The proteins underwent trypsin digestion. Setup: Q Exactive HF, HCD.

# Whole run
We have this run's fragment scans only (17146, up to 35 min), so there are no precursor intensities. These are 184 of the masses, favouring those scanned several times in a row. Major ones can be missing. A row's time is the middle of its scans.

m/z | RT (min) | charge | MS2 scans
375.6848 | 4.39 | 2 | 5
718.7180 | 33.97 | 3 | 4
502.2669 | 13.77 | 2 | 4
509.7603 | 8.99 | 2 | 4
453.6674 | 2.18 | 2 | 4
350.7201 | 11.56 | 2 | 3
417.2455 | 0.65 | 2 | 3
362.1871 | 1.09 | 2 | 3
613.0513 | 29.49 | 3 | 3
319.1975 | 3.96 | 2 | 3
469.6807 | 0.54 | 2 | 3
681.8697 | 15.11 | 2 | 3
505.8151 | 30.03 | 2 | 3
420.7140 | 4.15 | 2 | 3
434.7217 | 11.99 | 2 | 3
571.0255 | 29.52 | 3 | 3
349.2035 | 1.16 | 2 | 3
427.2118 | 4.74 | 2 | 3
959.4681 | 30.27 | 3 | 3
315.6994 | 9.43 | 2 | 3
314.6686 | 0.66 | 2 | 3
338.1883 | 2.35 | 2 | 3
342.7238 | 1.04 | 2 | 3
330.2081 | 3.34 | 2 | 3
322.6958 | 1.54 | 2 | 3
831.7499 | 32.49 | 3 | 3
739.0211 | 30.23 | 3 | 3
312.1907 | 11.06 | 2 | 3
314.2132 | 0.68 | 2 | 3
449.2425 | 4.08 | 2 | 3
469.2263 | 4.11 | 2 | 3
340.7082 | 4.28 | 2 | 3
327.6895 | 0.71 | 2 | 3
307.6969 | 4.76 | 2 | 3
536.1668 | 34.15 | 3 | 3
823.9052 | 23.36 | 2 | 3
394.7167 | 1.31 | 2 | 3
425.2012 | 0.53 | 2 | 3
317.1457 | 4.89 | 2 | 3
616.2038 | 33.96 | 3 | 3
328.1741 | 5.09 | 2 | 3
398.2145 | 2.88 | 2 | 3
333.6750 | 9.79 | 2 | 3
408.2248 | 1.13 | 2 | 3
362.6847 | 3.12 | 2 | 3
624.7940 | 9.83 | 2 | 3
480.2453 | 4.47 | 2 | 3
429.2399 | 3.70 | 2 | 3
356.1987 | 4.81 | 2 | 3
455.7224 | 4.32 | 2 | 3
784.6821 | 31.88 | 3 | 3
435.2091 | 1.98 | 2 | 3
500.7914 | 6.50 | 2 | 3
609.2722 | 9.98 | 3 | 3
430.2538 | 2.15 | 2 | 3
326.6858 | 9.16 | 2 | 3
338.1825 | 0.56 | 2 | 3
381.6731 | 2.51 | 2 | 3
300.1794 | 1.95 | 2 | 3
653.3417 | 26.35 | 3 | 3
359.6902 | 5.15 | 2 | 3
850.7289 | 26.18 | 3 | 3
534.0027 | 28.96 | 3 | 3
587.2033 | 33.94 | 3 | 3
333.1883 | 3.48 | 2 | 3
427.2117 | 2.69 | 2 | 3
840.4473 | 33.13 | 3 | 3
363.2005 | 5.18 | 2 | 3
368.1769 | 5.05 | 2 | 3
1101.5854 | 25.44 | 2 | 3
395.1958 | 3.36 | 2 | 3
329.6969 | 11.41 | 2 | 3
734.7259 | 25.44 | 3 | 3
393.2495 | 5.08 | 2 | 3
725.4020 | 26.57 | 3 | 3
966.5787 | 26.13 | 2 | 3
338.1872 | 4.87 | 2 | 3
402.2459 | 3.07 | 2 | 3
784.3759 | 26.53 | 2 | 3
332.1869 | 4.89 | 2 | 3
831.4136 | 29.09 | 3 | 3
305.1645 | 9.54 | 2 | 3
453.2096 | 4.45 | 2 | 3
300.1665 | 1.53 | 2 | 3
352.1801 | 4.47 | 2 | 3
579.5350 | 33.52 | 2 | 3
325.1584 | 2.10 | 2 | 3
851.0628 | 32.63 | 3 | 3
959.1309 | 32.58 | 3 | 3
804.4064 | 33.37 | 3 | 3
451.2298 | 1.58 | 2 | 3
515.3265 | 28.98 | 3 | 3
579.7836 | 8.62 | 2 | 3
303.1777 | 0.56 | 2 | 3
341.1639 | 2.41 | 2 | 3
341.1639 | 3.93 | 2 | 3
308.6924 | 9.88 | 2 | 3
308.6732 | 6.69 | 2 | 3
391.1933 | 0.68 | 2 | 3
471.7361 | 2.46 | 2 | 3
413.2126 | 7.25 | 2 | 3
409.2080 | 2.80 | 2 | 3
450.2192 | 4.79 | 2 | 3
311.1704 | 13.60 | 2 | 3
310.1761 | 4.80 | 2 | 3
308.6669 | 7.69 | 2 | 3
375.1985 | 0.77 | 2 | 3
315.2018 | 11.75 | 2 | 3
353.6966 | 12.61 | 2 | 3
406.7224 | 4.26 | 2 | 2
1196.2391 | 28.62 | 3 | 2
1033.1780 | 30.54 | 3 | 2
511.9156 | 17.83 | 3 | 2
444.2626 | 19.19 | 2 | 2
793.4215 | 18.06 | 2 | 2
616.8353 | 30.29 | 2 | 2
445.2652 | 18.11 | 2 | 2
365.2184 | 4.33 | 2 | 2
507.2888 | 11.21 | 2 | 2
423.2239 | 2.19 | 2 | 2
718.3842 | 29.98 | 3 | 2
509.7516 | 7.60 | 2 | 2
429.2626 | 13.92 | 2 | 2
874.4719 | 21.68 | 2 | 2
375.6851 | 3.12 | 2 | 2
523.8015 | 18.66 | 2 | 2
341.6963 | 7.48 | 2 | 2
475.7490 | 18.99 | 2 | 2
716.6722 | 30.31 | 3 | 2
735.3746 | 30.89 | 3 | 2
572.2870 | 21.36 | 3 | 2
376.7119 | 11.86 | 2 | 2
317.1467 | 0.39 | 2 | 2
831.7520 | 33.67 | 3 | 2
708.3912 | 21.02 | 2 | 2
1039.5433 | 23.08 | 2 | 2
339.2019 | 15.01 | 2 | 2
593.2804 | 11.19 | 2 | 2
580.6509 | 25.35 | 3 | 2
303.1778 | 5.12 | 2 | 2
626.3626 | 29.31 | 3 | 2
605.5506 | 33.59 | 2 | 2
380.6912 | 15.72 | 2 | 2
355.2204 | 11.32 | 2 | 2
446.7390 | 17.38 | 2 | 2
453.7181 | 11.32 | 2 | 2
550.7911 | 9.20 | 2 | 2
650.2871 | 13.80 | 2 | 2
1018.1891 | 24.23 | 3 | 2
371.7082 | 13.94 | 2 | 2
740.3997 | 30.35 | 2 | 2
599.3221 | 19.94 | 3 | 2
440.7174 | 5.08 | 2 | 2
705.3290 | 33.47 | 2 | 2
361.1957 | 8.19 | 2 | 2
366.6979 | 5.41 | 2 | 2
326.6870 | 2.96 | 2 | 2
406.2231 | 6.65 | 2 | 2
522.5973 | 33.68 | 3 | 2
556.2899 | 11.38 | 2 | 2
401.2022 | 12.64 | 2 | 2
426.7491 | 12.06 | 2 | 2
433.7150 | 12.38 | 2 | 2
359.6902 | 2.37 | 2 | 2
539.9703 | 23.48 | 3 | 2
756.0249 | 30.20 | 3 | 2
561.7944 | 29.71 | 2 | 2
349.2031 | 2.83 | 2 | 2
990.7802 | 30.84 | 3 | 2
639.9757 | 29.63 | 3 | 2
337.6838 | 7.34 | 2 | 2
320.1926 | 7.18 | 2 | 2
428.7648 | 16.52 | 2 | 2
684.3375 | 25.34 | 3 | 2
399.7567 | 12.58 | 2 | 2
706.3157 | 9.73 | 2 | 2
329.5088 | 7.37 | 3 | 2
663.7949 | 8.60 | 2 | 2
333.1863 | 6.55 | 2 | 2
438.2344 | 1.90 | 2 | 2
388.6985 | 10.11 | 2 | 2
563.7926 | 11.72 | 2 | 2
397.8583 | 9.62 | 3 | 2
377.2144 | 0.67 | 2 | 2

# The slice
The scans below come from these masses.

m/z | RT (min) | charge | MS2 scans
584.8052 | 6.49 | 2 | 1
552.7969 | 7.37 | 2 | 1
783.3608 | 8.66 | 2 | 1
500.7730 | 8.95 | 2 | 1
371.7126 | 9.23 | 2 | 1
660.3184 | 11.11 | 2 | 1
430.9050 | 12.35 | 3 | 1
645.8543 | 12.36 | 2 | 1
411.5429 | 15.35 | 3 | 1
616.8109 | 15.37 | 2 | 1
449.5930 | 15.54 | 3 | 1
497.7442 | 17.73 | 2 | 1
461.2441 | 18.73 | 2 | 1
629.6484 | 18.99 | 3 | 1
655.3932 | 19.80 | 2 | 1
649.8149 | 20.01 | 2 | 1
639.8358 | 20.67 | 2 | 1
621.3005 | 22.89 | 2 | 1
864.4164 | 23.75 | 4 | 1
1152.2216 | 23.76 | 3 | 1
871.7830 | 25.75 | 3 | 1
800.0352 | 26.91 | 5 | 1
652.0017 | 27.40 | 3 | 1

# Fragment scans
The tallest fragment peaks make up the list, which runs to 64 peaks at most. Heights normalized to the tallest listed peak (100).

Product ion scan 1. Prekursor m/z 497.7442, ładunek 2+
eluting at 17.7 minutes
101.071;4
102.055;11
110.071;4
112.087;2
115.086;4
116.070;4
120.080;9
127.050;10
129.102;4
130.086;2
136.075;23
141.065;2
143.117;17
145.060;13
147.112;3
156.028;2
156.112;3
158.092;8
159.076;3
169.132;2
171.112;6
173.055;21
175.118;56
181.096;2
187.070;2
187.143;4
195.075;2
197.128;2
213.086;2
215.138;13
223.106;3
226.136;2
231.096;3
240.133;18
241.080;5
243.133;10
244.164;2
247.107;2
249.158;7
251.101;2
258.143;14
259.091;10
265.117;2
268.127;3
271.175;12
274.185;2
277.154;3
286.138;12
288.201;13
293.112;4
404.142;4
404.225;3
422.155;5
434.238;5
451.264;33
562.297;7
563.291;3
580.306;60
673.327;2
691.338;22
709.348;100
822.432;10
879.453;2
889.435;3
Plausible peptides:
1. DGLEEYIR (confident)
Explained peaks: 175.118: y1 +R; 288.201: y2 +I; 451.264: y3 +Y; 580.306: y4 +E; 709.348: y5 +E; 822.432: y6 +L; 879.453: y7 +G; 173.055: b2 +DG; 286.138: b3 +L; 158.092: y1-17; 271.175: y2-17; 434.238: y3-17; 562.297: y4-18; 691.338: y5-18; 268.127: b3-18; 145.060: a2; 258.143: a3; 143.117: int GL-28; 171.112: int GL; 215.138: int LE-28; 231.096: int EE-28; 241.080: int EE-18; 243.133: int LE; 249.158: int YI-28; 259.091: int EE; 265.117: int EY-28; 277.154: int YI; 293.112: int EY; 404.142: int EEY-18; 422.155: int EEY; 102.055: imm. E; 112.087: imm. R-17; 136.075: imm. Y

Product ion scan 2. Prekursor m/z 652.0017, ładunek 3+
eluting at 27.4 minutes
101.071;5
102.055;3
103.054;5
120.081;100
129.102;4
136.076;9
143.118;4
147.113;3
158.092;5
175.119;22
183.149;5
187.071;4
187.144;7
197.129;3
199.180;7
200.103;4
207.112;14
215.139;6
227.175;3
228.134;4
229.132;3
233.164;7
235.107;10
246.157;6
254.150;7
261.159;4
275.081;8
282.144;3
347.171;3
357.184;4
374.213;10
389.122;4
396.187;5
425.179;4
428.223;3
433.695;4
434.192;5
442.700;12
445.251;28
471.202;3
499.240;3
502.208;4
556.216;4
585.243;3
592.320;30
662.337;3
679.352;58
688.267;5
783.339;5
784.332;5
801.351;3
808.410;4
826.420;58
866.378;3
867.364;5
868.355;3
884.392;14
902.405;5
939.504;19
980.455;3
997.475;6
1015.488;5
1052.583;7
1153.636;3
Plausible peptides:
1. EGINC(cam)NLTLLFSFAQAR (fairly confident)
Explained peaks: 175.119: y1 +R; 246.157: y2 +A; 374.213: y3 +Q; 445.251: y4 +A; 592.320: y5 +F; 679.352: y6 +S; 826.420: y7 +F; 939.504: y8 +L; 1052.583: y9 +L; 1153.636: y10 +T; 187.071: b2 +EG; 688.267: b6; 801.351: b7 +L; 902.405: b8 +T; 1015.488: b9 +L; 158.092: y1-17; 229.132: y2-17; 357.184: y3-17; 428.223: y4-17; 808.410: y7-18; 282.144: b3-18; 396.187: b4-18; 556.216: b5-18; 783.339: b7-18; 784.332: b7-17; 884.392: b8-18; 997.475: b9-18; 102.055: a1; 187.144: int LT-28; 197.129: int LT-18; 199.180: int LL-28; 200.103: int AQ; 207.112: int FS-28; 215.139: int LT; 227.175: int LL; 228.134: int IN; 233.164: int LF-28; 235.107: int FS; 261.159: int LF; 275.081: int NC(cam); 347.171: int FAQ; 389.122: int NC(cam)N; 502.208: int INC(cam)N; 101.071: imm. Q; 120.081: imm. F

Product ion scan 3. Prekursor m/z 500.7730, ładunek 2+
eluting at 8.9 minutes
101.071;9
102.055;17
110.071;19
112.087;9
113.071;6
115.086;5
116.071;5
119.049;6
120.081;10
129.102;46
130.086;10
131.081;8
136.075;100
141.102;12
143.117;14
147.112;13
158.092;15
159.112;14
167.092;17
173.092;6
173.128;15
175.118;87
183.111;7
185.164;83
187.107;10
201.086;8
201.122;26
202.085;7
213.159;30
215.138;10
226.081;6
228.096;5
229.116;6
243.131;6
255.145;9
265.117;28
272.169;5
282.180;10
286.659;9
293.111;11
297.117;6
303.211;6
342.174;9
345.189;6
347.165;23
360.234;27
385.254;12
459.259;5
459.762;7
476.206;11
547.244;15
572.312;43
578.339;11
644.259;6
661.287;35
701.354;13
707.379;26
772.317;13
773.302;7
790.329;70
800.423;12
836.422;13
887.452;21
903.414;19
Plausible peptides:
1. ISVEPDGKR (confident)
Explained peaks: 175.118: y1 +R; 303.211: y2 +K; 360.234: y3 +G; 572.312: y5 +PD; 286.659: y5(2+); 701.354: y6 +E; 800.423: y7 +V; 887.452: y8 +S; 201.122: b2 +IS; 158.092: y1-17; 342.174: y6-18(2+); 183.111: b2-18; 282.180: b3-18; 173.128: a2; 102.055: imm. E; 112.087: imm. R-17
Further peaks fit a co-eluting peptide: VLENAEGDR, charge 2, m/z 501.74; its peaks: 213.159: b2; 347.165: y3; 476.206: y4; 547.244: y5; 661.287: y6; 790.329: y7; 903.414: y8

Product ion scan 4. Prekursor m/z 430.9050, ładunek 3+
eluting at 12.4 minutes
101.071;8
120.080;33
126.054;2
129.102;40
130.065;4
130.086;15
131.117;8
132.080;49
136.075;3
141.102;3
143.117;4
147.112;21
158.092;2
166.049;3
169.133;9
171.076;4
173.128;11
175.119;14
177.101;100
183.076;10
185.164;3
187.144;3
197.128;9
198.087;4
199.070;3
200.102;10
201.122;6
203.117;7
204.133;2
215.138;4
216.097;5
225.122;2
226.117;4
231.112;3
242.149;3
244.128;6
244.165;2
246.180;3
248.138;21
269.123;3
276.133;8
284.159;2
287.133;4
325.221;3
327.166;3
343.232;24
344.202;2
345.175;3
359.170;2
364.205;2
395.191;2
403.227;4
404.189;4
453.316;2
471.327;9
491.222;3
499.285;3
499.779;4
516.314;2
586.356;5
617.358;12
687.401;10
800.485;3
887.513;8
Plausible peptides:
1. (cam)-FAQSLTDKPVK (leaning)
Explained peaks: 147.112: y1 +K; 246.180: y2 +V; 343.232: y3 +P; 471.327: y4 +K; 586.356: y5 +D; 687.401: y6 +T; 344.202: y6(2+); 800.485: y7 +L; 887.513: y8 +S; 276.133: b2 +(cam)-FA; 404.189: b3 +Q; 491.222: b4 +S; 129.102: y1-18; 130.086: y1-17; 325.221: y3-18; 453.316: y4-18; 499.285: y9-18(2+); 499.779: y9-17(2+); 177.101: a1; 248.138: a2; 169.133: int PV-28; 173.128: int SL-28; 187.144: int LT-28; 197.128: int PV; 198.087: int QS-18; 200.102: int AQ; 201.122: int SL; 215.138: int LT; 216.097: int QS; 244.128: int DK; 269.123: int AQS-18; 287.133: int AQS; 327.166: int TDK-18; 345.175: int TDK; 101.071: imm. Q; 120.080: imm. F

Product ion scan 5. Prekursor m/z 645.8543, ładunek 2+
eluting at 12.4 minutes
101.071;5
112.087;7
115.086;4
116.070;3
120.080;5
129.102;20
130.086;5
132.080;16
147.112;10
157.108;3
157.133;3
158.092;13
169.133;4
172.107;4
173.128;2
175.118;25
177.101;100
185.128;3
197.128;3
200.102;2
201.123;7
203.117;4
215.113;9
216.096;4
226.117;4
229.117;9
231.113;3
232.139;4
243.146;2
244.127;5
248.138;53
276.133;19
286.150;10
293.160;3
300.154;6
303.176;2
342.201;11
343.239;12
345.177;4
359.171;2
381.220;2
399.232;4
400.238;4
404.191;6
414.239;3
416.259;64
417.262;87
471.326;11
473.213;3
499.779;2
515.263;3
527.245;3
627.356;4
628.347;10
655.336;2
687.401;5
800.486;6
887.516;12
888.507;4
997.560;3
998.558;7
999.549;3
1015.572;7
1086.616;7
Plausible peptides:
1. (cam)-FAQSLTDKPVK (leaning)
Explained peaks: 147.112: y1 +K; 471.326: y4 +KPV; 687.401: y6 +TD; 800.486: y7 +L; 887.516: y8 +S; 1015.572: y9 +Q; 1086.616: y10 +A; 276.133: b2 +(cam)-FA; 404.191: b3 +Q; 129.102: y1-18; 130.086: y1-17; 997.560: y9-18; 499.779: y9-17(2+); 473.213: b4-18; 177.101: a1; 248.138: a2; 169.133: int PV-28; 172.107: int AQ-28; 173.128: int SL-28; 197.128: int PV; 200.102: int AQ; 201.123: int SL; 216.096: int QS; 244.127: int DK; 345.177: int TDK; 101.071: imm. Q; 120.080: imm. F

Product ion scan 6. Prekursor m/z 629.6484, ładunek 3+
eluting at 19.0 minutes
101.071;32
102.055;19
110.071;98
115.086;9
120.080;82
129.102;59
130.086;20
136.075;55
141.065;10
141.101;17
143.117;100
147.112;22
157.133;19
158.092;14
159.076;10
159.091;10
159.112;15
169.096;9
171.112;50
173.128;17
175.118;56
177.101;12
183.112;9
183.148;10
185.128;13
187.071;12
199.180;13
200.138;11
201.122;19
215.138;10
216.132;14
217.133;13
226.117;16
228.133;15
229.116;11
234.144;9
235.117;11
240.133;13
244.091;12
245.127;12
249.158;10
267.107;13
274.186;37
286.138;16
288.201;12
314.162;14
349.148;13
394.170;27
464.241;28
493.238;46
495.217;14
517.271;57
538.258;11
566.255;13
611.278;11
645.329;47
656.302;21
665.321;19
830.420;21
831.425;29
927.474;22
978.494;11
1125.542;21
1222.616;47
Plausible peptides:
1. VADLEHPFFSVQGGEVR (confident)
Explained peaks: 175.118: y1 +R; 274.186: y2 +V; 517.271: y5 +GGE; 645.329: y6 +Q; 831.425: y8 +SV; 978.494: y9 +F; 1222.616: y11 +PF; 171.112: b2 +VA; 286.138: b3 +D; 665.321: b6 +LEH; 158.092: y1-17; 314.162: y6-18(2+); 143.117: a2; 159.076: int AD-28; 187.071: int AD; 200.138: int VQ-28; 201.122: int DL-28; 217.133: int PF-28; 228.133: int VQ; 229.116: int DL; 235.117: int HP; 244.091: int GGE; 245.127: int PF; 267.107: int EH; 495.217: int DLEH; 101.071: imm. Q; 102.055: imm. E; 110.071: imm. H; 120.080: imm. F

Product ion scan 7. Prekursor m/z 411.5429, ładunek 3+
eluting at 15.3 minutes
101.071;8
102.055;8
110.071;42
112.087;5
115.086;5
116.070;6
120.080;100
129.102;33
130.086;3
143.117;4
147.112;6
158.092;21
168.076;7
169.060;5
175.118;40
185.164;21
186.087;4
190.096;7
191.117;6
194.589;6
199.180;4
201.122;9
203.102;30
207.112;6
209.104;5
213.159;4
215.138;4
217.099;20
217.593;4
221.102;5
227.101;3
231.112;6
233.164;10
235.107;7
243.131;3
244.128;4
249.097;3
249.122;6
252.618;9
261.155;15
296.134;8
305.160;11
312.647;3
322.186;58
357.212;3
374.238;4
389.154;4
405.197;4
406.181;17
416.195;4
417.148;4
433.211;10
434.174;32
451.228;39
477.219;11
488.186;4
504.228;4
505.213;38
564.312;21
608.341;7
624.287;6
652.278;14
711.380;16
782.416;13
Plausible peptides:
1. QGQHAFIEFR (confident)
Explained peaks: 175.118: y1 +R; 322.186: y2 +F; 451.228: y3 +E; 564.312: y4 +I; 711.380: y5 +F; 782.416: y6 +A; 186.087: b2 +QG; 305.160: y2-17; 168.076: b2-18; 169.060: b2-17; 296.134: b3-18; 434.174: b4-17; 217.099: b4-18(2+); 217.593: b4-17(2+); 504.228: b5-18; 505.213: b5-17; 252.618: b5-18(2+); 652.278: b6-17; 101.071: a1; 158.092: a2; 209.104: int HA; 215.138: int IE-28; 243.131: int IE; 102.055: imm. E; 110.071: imm. H; 112.087: imm. R-17; 120.080: imm. F

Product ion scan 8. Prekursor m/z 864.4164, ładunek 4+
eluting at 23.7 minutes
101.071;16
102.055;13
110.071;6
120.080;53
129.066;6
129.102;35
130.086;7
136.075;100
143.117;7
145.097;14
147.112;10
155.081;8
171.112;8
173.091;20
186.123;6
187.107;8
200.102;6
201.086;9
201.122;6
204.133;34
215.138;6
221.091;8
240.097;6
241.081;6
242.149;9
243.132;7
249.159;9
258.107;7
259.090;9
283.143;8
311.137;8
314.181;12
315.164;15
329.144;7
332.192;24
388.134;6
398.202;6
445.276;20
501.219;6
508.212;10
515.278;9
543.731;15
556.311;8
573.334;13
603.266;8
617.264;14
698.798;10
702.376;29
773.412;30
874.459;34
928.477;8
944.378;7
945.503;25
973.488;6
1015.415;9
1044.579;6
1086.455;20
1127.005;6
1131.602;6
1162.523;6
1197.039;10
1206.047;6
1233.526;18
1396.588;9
Plausible peptides:
1. YGENSHQQAAFYIEEEVKEASVATAEQLQGK (confident)
Explained peaks: 147.112: y1 +K; 204.133: y2 +G; 332.192: y3 +Q; 445.276: y4 +L; 573.334: y5 +Q; 702.376: y6 +E; 773.412: y7 +A; 874.459: y8 +T; 945.503: y9 +A; 1131.602: y11 +SV; 973.488: y18(2+); 221.091: b2 +YG; 944.378: b8; 1015.415: b9 +A; 508.212: b9(2+); 1086.455: b10 +A; 543.731: b10(2+); 1233.526: b11 +F; 617.264: b11(2+); 1396.588: b12 +Y; 698.798: b12(2+); 1127.005: b19(2+); 1162.523: b20(2+) +A; 1206.047: b21(2+) +S; 129.102: y1-18; 130.086: y1-17; 186.123: y2-18; 187.107: y2-17; 314.181: y3-18; 315.164: y3-17; 556.311: y5-17; 928.477: y9-17; 1197.039: b21-18(2+); 143.117: int VA-28; 145.097: int AT-28; 155.081: int AT-18; 171.112: int VA; 173.091: int AT; 200.102: int QA; 201.086: int EA; 215.138: int IE-28; 240.097: int EQ-18; 241.081: int EE-18; 242.149: int QL; 243.132: int IE; 258.107: int EQ; 259.090: int EE; 283.143: int FY-28; 311.137: int FY; 329.144: int AEQ; 388.134: int EEE; 501.219: int IEEE; 101.071: imm. Q; 102.055: imm. E; 110.071: imm. H; 120.080: imm. F; 136.075: imm. Y

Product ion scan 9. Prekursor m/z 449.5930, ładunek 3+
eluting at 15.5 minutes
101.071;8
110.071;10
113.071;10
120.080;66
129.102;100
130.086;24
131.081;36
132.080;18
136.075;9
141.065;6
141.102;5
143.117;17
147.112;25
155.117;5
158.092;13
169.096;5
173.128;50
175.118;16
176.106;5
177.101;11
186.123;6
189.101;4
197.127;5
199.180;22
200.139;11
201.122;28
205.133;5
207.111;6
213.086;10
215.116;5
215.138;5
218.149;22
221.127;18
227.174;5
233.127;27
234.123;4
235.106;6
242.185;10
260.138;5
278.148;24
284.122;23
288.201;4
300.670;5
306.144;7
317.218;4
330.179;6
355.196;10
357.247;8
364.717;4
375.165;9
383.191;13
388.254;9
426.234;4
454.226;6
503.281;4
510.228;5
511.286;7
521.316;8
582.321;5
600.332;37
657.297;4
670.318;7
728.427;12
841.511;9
Plausible peptides:
1. (cam)-TFSIIKPDAVAK (leaning)
Explained peaks: 147.112: y1 +K; 218.149: y2 +A; 317.218: y3 +V; 388.254: y4 +A; 503.281: y5 +D; 600.332: y6 +P; 300.670: y6(2+); 728.427: y7 +K; 364.717: y7(2+); 841.511: y8 +I; 521.316: y10(2+) +SI; 306.144: b2 +(cam)-TF; 129.102: y1-18; 130.086: y1-17; 200.139: y2-18; 201.122: y2-17; 582.321: y6-18; 375.165: b3-18; 131.081: a1; 278.148: a2; 284.122: int PDA; 383.191: int PDAV; 454.226: int PDAVA; 120.080: imm. F

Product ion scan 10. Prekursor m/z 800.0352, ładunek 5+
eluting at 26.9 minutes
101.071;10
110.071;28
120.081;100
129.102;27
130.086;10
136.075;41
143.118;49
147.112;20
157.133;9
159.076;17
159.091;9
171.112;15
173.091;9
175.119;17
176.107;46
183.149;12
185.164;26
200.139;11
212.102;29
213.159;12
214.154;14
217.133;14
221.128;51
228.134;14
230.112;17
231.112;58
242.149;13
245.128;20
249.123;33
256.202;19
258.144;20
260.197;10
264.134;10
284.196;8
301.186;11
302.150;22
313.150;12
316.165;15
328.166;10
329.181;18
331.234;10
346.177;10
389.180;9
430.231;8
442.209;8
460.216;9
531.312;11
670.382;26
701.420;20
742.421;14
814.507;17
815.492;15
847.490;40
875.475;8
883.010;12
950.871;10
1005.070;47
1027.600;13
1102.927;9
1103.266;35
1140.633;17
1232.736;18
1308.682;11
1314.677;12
Plausible peptides:
1. FTASAVINDEVLQGIKDSVPFAPLHNPAHLIGIAEALK (fairly confident)
Explained peaks: 147.112: y1 +K; 260.197: y2 +L; 331.234: y3 +A; 531.312: y5 +AE; 701.420: y7 +GI; 814.507: y8 +I; 1232.736: y12; 742.421: y14(2+) +HN; 847.490: y16(2+) +PL; 883.010: y17(2+) +A; 1005.070: y19(2+) +PF; 670.382: y19(3+); 1102.927: y31(3+); 1140.633: y32(3+) +I; 249.123: b2 +FT; 129.102: y1-18; 130.086: y1-17; 231.112: b2-18; 302.150: b3-18; 389.180: b4-18; 460.216: b5-18; 221.128: a2; 143.118: int AV-28; 159.076: int AS; 171.112: int AV; 173.091: int TA; 185.164: int VI-28; 200.139: int IN-28; 212.102: int NP; 213.159: int VI; 214.154: int LQ-28; 217.133: int PF-28; 228.134: int IN; 230.112: int ASA; 242.149: int LQ; 245.128: int PF; 258.144: int SAV; 284.196: int AVI; 316.165: int PFA; 329.181: int ASAV; 430.231: int KDSV; 101.071: imm. Q; 110.071: imm. H; 120.081: imm. F

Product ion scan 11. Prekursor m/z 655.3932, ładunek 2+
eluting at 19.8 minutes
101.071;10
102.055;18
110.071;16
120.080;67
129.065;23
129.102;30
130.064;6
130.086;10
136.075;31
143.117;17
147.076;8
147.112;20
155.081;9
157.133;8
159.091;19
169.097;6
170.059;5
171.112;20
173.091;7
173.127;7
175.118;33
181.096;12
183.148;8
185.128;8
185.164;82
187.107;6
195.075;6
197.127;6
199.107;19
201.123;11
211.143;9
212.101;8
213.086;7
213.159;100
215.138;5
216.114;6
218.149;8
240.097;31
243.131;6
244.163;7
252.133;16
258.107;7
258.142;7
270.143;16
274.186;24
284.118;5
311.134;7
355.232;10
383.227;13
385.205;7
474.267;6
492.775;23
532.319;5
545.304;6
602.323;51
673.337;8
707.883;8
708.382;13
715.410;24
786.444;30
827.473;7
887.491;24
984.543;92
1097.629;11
Plausible peptides:
1. LVLPTAIGAAEVR (confident)
Explained peaks: 175.118: y1 +R; 274.186: y2 +V; 474.267: y4 +AE; 545.304: y5 +A; 602.323: y6 +G; 715.410: y7 +I; 786.444: y8 +A; 887.491: y9 +T; 984.543: y10 +P; 492.775: y10(2+); 1097.629: y11 +L; 213.159: b2 +LV; 185.164: a2; 101.071: int GA-28; 129.065: int GA; 143.117: int IG-28; 155.081: int TA-18; 157.133: int AI-28; 171.112: int IG; 173.091: int TA; 181.096: int PT-18; 183.148: int LP-28; 185.128: int AI; 199.107: int PT; 211.143: int LP; 252.133: int PTA-18; 270.143: int PTA; 383.227: int LPTA; 102.055: imm. E

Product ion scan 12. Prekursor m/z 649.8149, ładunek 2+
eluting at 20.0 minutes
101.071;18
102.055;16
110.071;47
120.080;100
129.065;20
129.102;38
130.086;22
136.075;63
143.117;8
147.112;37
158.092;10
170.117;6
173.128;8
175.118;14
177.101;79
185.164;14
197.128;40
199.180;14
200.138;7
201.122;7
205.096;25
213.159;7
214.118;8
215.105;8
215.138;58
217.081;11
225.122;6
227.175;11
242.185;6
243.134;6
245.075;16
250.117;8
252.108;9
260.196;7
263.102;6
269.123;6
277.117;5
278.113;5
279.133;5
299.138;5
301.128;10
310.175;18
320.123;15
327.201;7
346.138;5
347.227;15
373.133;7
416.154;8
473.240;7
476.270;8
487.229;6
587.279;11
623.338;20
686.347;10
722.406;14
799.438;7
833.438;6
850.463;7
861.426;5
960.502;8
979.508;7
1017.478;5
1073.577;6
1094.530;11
Plausible peptides:
1. GFDEQVFESIK (confident)
Explained peaks: 147.112: y1 +K; 260.196: y2 +I; 347.227: y3 +S; 476.270: y4 +E; 623.338: y5 +F; 722.406: y6 +V; 850.463: y7 +Q; 979.508: y8 +E; 1094.530: y9 +D; 205.096: b2 +GF; 320.123: b3 +D; 129.102: y1-18; 130.086: y1-17; 242.185: y2-18; 833.438: y7-17; 177.101: a2; 373.133: int DEQ; 101.071: imm. Q; 102.055: imm. E; 120.080: imm. F

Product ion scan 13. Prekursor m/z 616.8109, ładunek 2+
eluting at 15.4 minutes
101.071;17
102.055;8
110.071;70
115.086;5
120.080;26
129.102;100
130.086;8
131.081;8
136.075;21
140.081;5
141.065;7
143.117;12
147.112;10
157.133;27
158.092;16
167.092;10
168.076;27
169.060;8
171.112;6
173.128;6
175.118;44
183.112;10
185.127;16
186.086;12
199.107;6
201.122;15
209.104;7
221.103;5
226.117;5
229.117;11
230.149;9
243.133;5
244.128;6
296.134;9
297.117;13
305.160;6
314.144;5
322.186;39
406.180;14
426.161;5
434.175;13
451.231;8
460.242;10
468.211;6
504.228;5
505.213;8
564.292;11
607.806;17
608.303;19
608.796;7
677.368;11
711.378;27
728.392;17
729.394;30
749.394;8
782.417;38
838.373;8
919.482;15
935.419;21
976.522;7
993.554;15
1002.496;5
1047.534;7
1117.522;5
Same neutral mass as scan 7, at another charge and at about the same time. The peaks in common include scan 7's b2, y1, y2, y3, y5 and y6.
Plausible peptides:
1. QGQHAFIEFR (confident)
Explained peaks: 175.118: y1 +R; 322.186: y2 +F; 451.231: y3 +E; 711.378: y5 +FI; 782.417: y6 +A; 919.482: y7 +H; 460.242: y7(2+); 1047.534: y8 +Q; 186.086: b2 +QG; 314.144: b3 +Q; 305.160: y2-17; 168.076: b2-18; 169.060: b2-17; 296.134: b3-18; 297.117: b3-17; 434.175: b4-17; 504.228: b5-18; 505.213: b5-17; 101.071: a1; 158.092: a2; 607.806: p-18(2+); 608.303: p-17(2+); 209.104: int HA; 243.133: int IE; 102.055: imm. E; 110.071: imm. H; 120.080: imm. F

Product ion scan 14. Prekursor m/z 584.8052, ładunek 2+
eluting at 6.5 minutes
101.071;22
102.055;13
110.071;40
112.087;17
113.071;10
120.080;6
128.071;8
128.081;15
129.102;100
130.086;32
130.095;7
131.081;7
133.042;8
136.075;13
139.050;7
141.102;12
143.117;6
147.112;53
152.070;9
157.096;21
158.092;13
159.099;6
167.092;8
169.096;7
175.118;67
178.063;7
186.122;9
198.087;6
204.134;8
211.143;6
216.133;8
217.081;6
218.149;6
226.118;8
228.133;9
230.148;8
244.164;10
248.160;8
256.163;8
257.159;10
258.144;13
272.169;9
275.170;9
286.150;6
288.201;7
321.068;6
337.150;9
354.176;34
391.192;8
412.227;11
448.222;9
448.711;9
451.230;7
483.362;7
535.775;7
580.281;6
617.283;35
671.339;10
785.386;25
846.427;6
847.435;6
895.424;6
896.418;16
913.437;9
Plausible peptides:
1. VGVQNGTTHQK (confident)
Explained peaks: 147.112: y1 +K; 275.170: y2 +Q; 412.227: y3 +H; 671.339: y6 +GTT; 785.386: y7 +N; 913.437: y8 +Q; 157.096: b2 +VG; 256.163: b3 +V; 130.086: y1-17; 257.159: y2-18; 258.144: y2-17; 895.424: y8-18; 896.418: y8-17; 448.222: y8-18(2+); 448.711: y8-17(2+); 129.102: a2; 228.133: int VQ; 101.071: imm. Q; 110.071: imm. H

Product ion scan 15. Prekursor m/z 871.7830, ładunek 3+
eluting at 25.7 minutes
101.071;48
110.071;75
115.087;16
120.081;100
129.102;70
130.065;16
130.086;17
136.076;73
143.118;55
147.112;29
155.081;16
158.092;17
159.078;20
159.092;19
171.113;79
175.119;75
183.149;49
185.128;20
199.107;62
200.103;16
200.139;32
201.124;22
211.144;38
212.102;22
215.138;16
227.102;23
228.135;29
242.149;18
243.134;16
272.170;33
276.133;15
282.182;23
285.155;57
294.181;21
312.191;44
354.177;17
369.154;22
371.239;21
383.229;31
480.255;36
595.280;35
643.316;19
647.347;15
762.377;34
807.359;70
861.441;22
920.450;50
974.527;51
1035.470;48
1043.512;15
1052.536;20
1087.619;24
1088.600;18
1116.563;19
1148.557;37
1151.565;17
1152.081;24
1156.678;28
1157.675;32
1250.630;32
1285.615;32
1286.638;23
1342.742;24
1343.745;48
Plausible peptides:
1. TPLAQQFIQSTLHLDIPDDYAAR (confident)
Explained peaks: 175.119: y1 +R; 480.255: y4 +YAA; 595.280: y5 +D; 807.359: y7 +PD; 920.450: y8 +I; 1035.470: y9 +D; 1148.557: y10 +L; 1285.615: y11 +H; 643.316: y11(2+); 1151.565: y20(2+); 199.107: b2 +TP; 312.191: b3 +L; 383.229: b4 +A; 158.092: y1-17; 1043.512: y18-17(2+); 294.181: b3-18; 171.113: a2; 183.149: int PL-28; 185.128: int LA; 200.103: int AQ; 211.144: int PL; 215.138: int TL; 242.149: int IQ; 276.133: int QF; 282.182: int PLA; 101.071: imm. Q; 110.071: imm. H; 120.081: imm. F; 136.076: imm. Y

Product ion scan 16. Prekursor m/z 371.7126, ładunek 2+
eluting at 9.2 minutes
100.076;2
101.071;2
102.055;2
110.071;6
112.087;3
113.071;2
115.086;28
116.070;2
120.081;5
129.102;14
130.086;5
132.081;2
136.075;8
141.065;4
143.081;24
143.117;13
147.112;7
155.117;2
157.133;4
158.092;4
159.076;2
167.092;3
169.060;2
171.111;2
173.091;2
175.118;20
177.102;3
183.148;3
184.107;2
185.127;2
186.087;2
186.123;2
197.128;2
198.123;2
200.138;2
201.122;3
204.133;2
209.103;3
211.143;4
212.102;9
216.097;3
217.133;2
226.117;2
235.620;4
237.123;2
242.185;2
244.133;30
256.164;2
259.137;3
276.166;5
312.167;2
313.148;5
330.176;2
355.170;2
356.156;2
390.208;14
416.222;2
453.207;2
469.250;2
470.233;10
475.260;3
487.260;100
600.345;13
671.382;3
Plausible peptides:
1. AALPNTR (confident)
Explained peaks: 175.118: y1 +R; 276.166: y2 +T; 390.208: y3 +N; 487.260: y4 +P; 244.133: y4(2+); 600.345: y5 +L; 671.382: y6 +A; 143.081: b2 +AA; 256.164: b3 +L; 158.092: y1-17; 259.137: y2-17; 469.250: y4-18; 470.233: y4-17; 235.620: y4-17(2+); 115.086: a2; 157.133: int AL-28; 183.148: int LP-28; 184.107: int PN-28; 185.127: int AL; 211.143: int LP; 212.102: int PN; 216.097: int NT; 313.148: int PNT; 112.087: imm. R-17

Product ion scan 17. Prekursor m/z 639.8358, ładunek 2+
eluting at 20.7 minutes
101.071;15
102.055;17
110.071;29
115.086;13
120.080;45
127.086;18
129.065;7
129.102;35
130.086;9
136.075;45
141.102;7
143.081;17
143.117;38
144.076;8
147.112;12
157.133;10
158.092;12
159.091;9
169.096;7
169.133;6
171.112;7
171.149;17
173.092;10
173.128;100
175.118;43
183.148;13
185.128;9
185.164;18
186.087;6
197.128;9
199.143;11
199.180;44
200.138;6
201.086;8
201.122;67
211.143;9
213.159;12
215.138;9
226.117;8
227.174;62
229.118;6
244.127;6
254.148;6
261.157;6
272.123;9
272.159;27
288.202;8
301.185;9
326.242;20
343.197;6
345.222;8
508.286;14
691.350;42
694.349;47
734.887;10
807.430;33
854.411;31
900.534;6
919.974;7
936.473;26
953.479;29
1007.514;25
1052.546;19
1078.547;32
Plausible peptides:
1. SLAAELGEYGIR (confident)
Explained peaks: 175.118: y1 +R; 288.202: y2 +I; 345.222: y3 +G; 508.286: y4 +Y; 694.349: y6 +GE; 807.430: y7 +L; 936.473: y8 +E; 1007.514: y9 +A; 1078.547: y10 +A; 201.122: b2 +SL; 272.159: b3 +A; 343.197: b4 +A; 158.092: y1-17; 254.148: b3-18; 173.128: a2; 272.123: int AAE; 102.055: imm. E; 136.075: imm. Y

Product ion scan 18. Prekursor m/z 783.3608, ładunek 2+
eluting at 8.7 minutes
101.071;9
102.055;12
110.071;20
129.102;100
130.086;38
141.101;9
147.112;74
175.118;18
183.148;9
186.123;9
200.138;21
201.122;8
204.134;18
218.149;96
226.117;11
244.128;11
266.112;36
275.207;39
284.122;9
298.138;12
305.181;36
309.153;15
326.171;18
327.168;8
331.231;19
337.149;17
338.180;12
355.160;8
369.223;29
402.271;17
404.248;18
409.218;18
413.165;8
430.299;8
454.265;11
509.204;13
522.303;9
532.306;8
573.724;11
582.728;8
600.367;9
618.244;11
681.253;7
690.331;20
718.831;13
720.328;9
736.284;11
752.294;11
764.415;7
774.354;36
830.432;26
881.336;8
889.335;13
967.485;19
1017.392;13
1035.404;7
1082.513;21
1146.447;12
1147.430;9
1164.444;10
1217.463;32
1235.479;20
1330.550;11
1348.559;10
Plausible peptides:
1. EGPAEDHGNQEAIAK (confident)
Explained peaks: 147.112: y1 +K; 218.149: y2 +A; 331.231: y3 +I; 402.271: y4 +A; 830.432: y8; 967.485: y9 +H; 1082.513: y10 +D; 690.331: y13(2+) +PAE; 718.831: y14(2+) +G; 284.122: b3 +EGP; 355.160: b4 +A; 736.284: b7 +EDH; 1035.404: b10 +GNQ; 1164.444: b11 +E; 582.728: b11(2+); 1235.479: b12 +A; 618.244: b12(2+); 1348.559: b13 +I; 129.102: y1-18; 130.086: y1-17; 200.138: y2-18; 201.122: y2-17; 266.112: b3-18; 337.149: b4-18; 889.335: b9-18; 1017.392: b10-18; 509.204: b10-18(2+); 1146.447: b11-18; 1147.430: b11-17; 573.724: b11-18(2+); 1217.463: b12-18; 1330.550: b13-18; 102.055: a1; 774.354: p-18(2+); 226.117: int GPA; 298.138: int PAE; 413.165: int PAED; 101.071: imm. Q; 110.071: imm. H

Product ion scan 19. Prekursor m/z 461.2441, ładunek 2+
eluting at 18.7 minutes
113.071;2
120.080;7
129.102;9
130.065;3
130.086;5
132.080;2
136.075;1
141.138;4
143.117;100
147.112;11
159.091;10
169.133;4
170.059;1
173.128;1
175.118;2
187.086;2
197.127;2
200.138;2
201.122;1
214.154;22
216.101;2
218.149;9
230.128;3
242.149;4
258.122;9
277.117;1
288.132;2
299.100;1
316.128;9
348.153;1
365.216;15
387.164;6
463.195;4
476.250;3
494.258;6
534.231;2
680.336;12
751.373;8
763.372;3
Plausible peptides:
1. (cam)-LAWEFAK (fairly confident)
Explained peaks: 147.112: y1 +K; 218.149: y2 +A; 365.216: y3 +F; 494.258: y4 +E; 680.336: y5 +W; 751.373: y6 +A; 242.149: b2 +(cam)-LA; 129.102: y1-18; 130.086: y1-17; 200.138: y2-18; 201.122: y2-17; 476.250: y4-18; 143.117: a1; 214.154: a2; 230.128: int AW-28; 258.122: int AW; 277.117: int EF; 288.132: int WE-28; 316.128: int WE; 348.153: int EFA; 387.164: int AWE; 463.195: int WEF; 534.231: int AWEF; 120.080: imm. F; 159.091: imm. W

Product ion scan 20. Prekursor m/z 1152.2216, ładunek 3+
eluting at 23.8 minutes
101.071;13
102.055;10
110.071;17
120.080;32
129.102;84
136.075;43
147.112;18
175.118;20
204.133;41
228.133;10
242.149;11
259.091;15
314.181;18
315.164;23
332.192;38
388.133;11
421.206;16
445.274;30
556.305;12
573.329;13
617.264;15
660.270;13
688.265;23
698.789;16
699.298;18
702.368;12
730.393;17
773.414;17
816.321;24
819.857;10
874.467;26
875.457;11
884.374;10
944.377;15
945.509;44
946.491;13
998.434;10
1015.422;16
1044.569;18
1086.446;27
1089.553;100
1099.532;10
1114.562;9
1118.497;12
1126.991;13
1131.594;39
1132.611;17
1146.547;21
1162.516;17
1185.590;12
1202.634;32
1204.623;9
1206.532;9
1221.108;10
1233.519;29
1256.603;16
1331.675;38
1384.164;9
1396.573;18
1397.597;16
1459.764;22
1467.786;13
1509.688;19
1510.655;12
The same neutral mass as scan 8, at another charge and at about the same time. Shared peaks include that scan's y3, y4, y5, y6, y7, y8, y9 and y11.
Plausible peptides:
1. YGENSHQQAAFYIEEEVKEASVATAEQLQGK (fairly confident)
Explained peaks: 147.112: y1 +K; 204.133: y2 +G; 332.192: y3 +Q; 445.274: y4 +L; 573.329: y5 +Q; 702.368: y6 +E; 773.414: y7 +A; 874.467: y8 +T; 945.509: y9 +A; 1044.569: y10 +V; 1131.594: y11 +S; 1202.634: y12 +A; 1331.675: y13 +E; 1459.764: y14 +K; 730.393: y14(2+); 1384.164: y25(2+); 688.265: b6; 816.321: b7 +Q; 944.377: b8 +Q; 1015.422: b9 +A; 1086.446: b10 +A; 1233.519: b11 +F; 617.264: b11(2+); 1396.573: b12 +Y; 698.789: b12(2+); 1509.688: b13 +I; 819.857: b14(2+) +E; 884.374: b15(2+) +E; 998.434: b17(2+) +EV; 1126.991: b19(2+) +KE; 1162.516: b20(2+) +A; 129.102: y1-18; 314.181: y3-18; 315.164: y3-17; 556.305: y5-17; 1114.562: y11-17; 1185.590: y12-17; 1118.497: b19-17(2+); 660.270: a6; 1146.547: p-17(3+); 242.149: int QL; 259.091: int EE; 388.133: int EEE; 101.071: imm. Q; 102.055: imm. E; 110.071: imm. H; 120.080: imm. F; 136.075: imm. Y

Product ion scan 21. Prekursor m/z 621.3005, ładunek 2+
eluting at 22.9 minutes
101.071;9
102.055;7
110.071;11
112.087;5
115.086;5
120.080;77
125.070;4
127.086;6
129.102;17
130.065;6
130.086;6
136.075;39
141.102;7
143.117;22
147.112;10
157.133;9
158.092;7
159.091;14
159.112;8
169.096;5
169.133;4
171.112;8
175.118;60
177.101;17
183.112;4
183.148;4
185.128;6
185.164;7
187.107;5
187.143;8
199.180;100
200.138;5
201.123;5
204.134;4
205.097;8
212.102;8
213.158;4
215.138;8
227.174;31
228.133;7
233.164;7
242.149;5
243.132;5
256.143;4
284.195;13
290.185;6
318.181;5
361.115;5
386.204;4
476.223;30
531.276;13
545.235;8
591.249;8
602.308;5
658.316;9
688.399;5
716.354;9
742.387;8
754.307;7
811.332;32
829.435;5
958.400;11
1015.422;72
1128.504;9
Plausible peptides:
1. LLGFGYDWDR (confident)
Explained peaks: 175.118: y1 +R; 476.223: y3 +WD; 591.249: y4 +D; 754.307: y5 +Y; 811.332: y6 +G; 958.400: y7 +F; 1015.422: y8 +G; 1128.504: y9 +L; 227.174: b2 +LL; 284.195: b3 +G; 158.092: y1-17; 199.180: a2; 143.117: int LG-28; 171.112: int LG; 177.101: int GF-28; 205.097: int GF; 318.181: int LGF; 112.087: imm. R-17; 120.080: imm. F; 136.075: imm. Y; 159.091: imm. W

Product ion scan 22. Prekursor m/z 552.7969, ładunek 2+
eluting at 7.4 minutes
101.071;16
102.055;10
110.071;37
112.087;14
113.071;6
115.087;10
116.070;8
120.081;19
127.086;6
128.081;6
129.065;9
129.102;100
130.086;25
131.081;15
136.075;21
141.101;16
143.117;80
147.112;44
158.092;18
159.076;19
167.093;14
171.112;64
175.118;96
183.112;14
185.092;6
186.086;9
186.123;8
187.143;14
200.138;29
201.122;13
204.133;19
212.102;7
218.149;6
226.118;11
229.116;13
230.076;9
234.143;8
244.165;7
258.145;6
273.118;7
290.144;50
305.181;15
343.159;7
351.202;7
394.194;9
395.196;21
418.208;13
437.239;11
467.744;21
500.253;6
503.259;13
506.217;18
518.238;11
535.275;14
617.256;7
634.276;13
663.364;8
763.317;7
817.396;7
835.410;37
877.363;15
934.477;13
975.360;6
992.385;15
Plausible peptides:
1. VAVGDKTETGK (confident)
Explained peaks: 147.112: y1 +K; 204.133: y2 +G; 305.181: y3 +T; 535.275: y5 +TE; 663.364: y6 +K; 835.410: y8 +GD; 418.208: y8(2+); 934.477: y9 +V; 467.744: y9(2+); 503.259: y10(2+) +A; 171.112: b2 +VA; 129.102: y1-18; 130.086: y1-17; 186.123: y2-18; 518.238: y5-17; 817.396: y8-18; 143.117: a2; 343.159: int AVGD; 102.055: imm. E

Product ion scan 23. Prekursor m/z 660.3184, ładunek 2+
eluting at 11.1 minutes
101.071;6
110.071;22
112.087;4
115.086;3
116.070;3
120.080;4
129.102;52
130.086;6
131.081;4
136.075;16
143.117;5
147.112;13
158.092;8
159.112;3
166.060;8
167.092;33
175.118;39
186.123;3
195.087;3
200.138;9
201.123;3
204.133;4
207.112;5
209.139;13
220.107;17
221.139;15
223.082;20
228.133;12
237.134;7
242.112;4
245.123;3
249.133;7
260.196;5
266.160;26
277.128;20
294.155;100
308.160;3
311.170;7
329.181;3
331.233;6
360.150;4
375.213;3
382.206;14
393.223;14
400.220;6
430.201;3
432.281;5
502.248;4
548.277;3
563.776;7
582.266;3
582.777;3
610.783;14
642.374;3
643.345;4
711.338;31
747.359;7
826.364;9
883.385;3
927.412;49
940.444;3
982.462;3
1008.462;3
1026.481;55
Plausible peptides:
1. VH(cam)VTDYTNASR (leaning)
Explained peaks: 175.118: y1 +R; 548.277: y5; 711.338: y6 +Y; 826.364: y7 +D; 927.412: y8 +T; 1026.481: y9 +V; 610.783: y10(2+) +H(cam); 294.155: b2 +VH(cam); 393.223: b3 +V; 158.092: y1-17; 245.123: y2-17; 430.201: y4-17; 1008.462: y9-18; 375.213: b3-18; 266.160: a2; 201.123: int VT; 110.071: imm. H; 112.087: imm. R-17; 136.075: imm. Y

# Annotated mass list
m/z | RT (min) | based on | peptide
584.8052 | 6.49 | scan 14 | VGVQNGTTHQK
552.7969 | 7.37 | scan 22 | VAVGDKTETGK
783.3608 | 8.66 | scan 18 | EGPAEDHGNQEAIAK
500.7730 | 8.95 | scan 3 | ISVEPDGKR
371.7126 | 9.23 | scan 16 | AALPNTR
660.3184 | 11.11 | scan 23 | VH(cam)VTDYTNASR (uncertain)
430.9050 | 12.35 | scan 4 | (cam)-FAQSLTDKPVK (uncertain)
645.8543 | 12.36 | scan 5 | (cam)-FAQSLTDKPVK (uncertain)
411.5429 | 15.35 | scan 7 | QGQHAFIEFR
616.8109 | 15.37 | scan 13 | QGQHAFIEFR
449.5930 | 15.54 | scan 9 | (cam)-TFSIIKPDAVAK (uncertain)
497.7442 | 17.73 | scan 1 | DGLEEYIR
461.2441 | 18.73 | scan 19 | (cam)-LAWEFAK
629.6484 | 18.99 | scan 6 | VADLEHPFFSVQGGEVR
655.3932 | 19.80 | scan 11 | LVLPTAIGAAEVR
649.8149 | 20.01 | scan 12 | GFDEQVFESIK
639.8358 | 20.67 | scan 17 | SLAAELGEYGIR
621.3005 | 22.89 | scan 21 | LLGFGYDWDR
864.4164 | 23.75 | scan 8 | YGENSHQQAAFYIEEEVKEASVATAEQLQGK
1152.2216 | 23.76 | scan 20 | YGENSHQQAAFYIEEEVKEASVATAEQLQGK
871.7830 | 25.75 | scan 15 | TPLAQQFIQSTLHLDIPDDYAAR
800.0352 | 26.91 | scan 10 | FTASAVINDEVLQGIKDSVPFAPLHNPAHLIGIAEALK
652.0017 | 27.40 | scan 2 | EGINC(cam)NLTLLFSFAQAR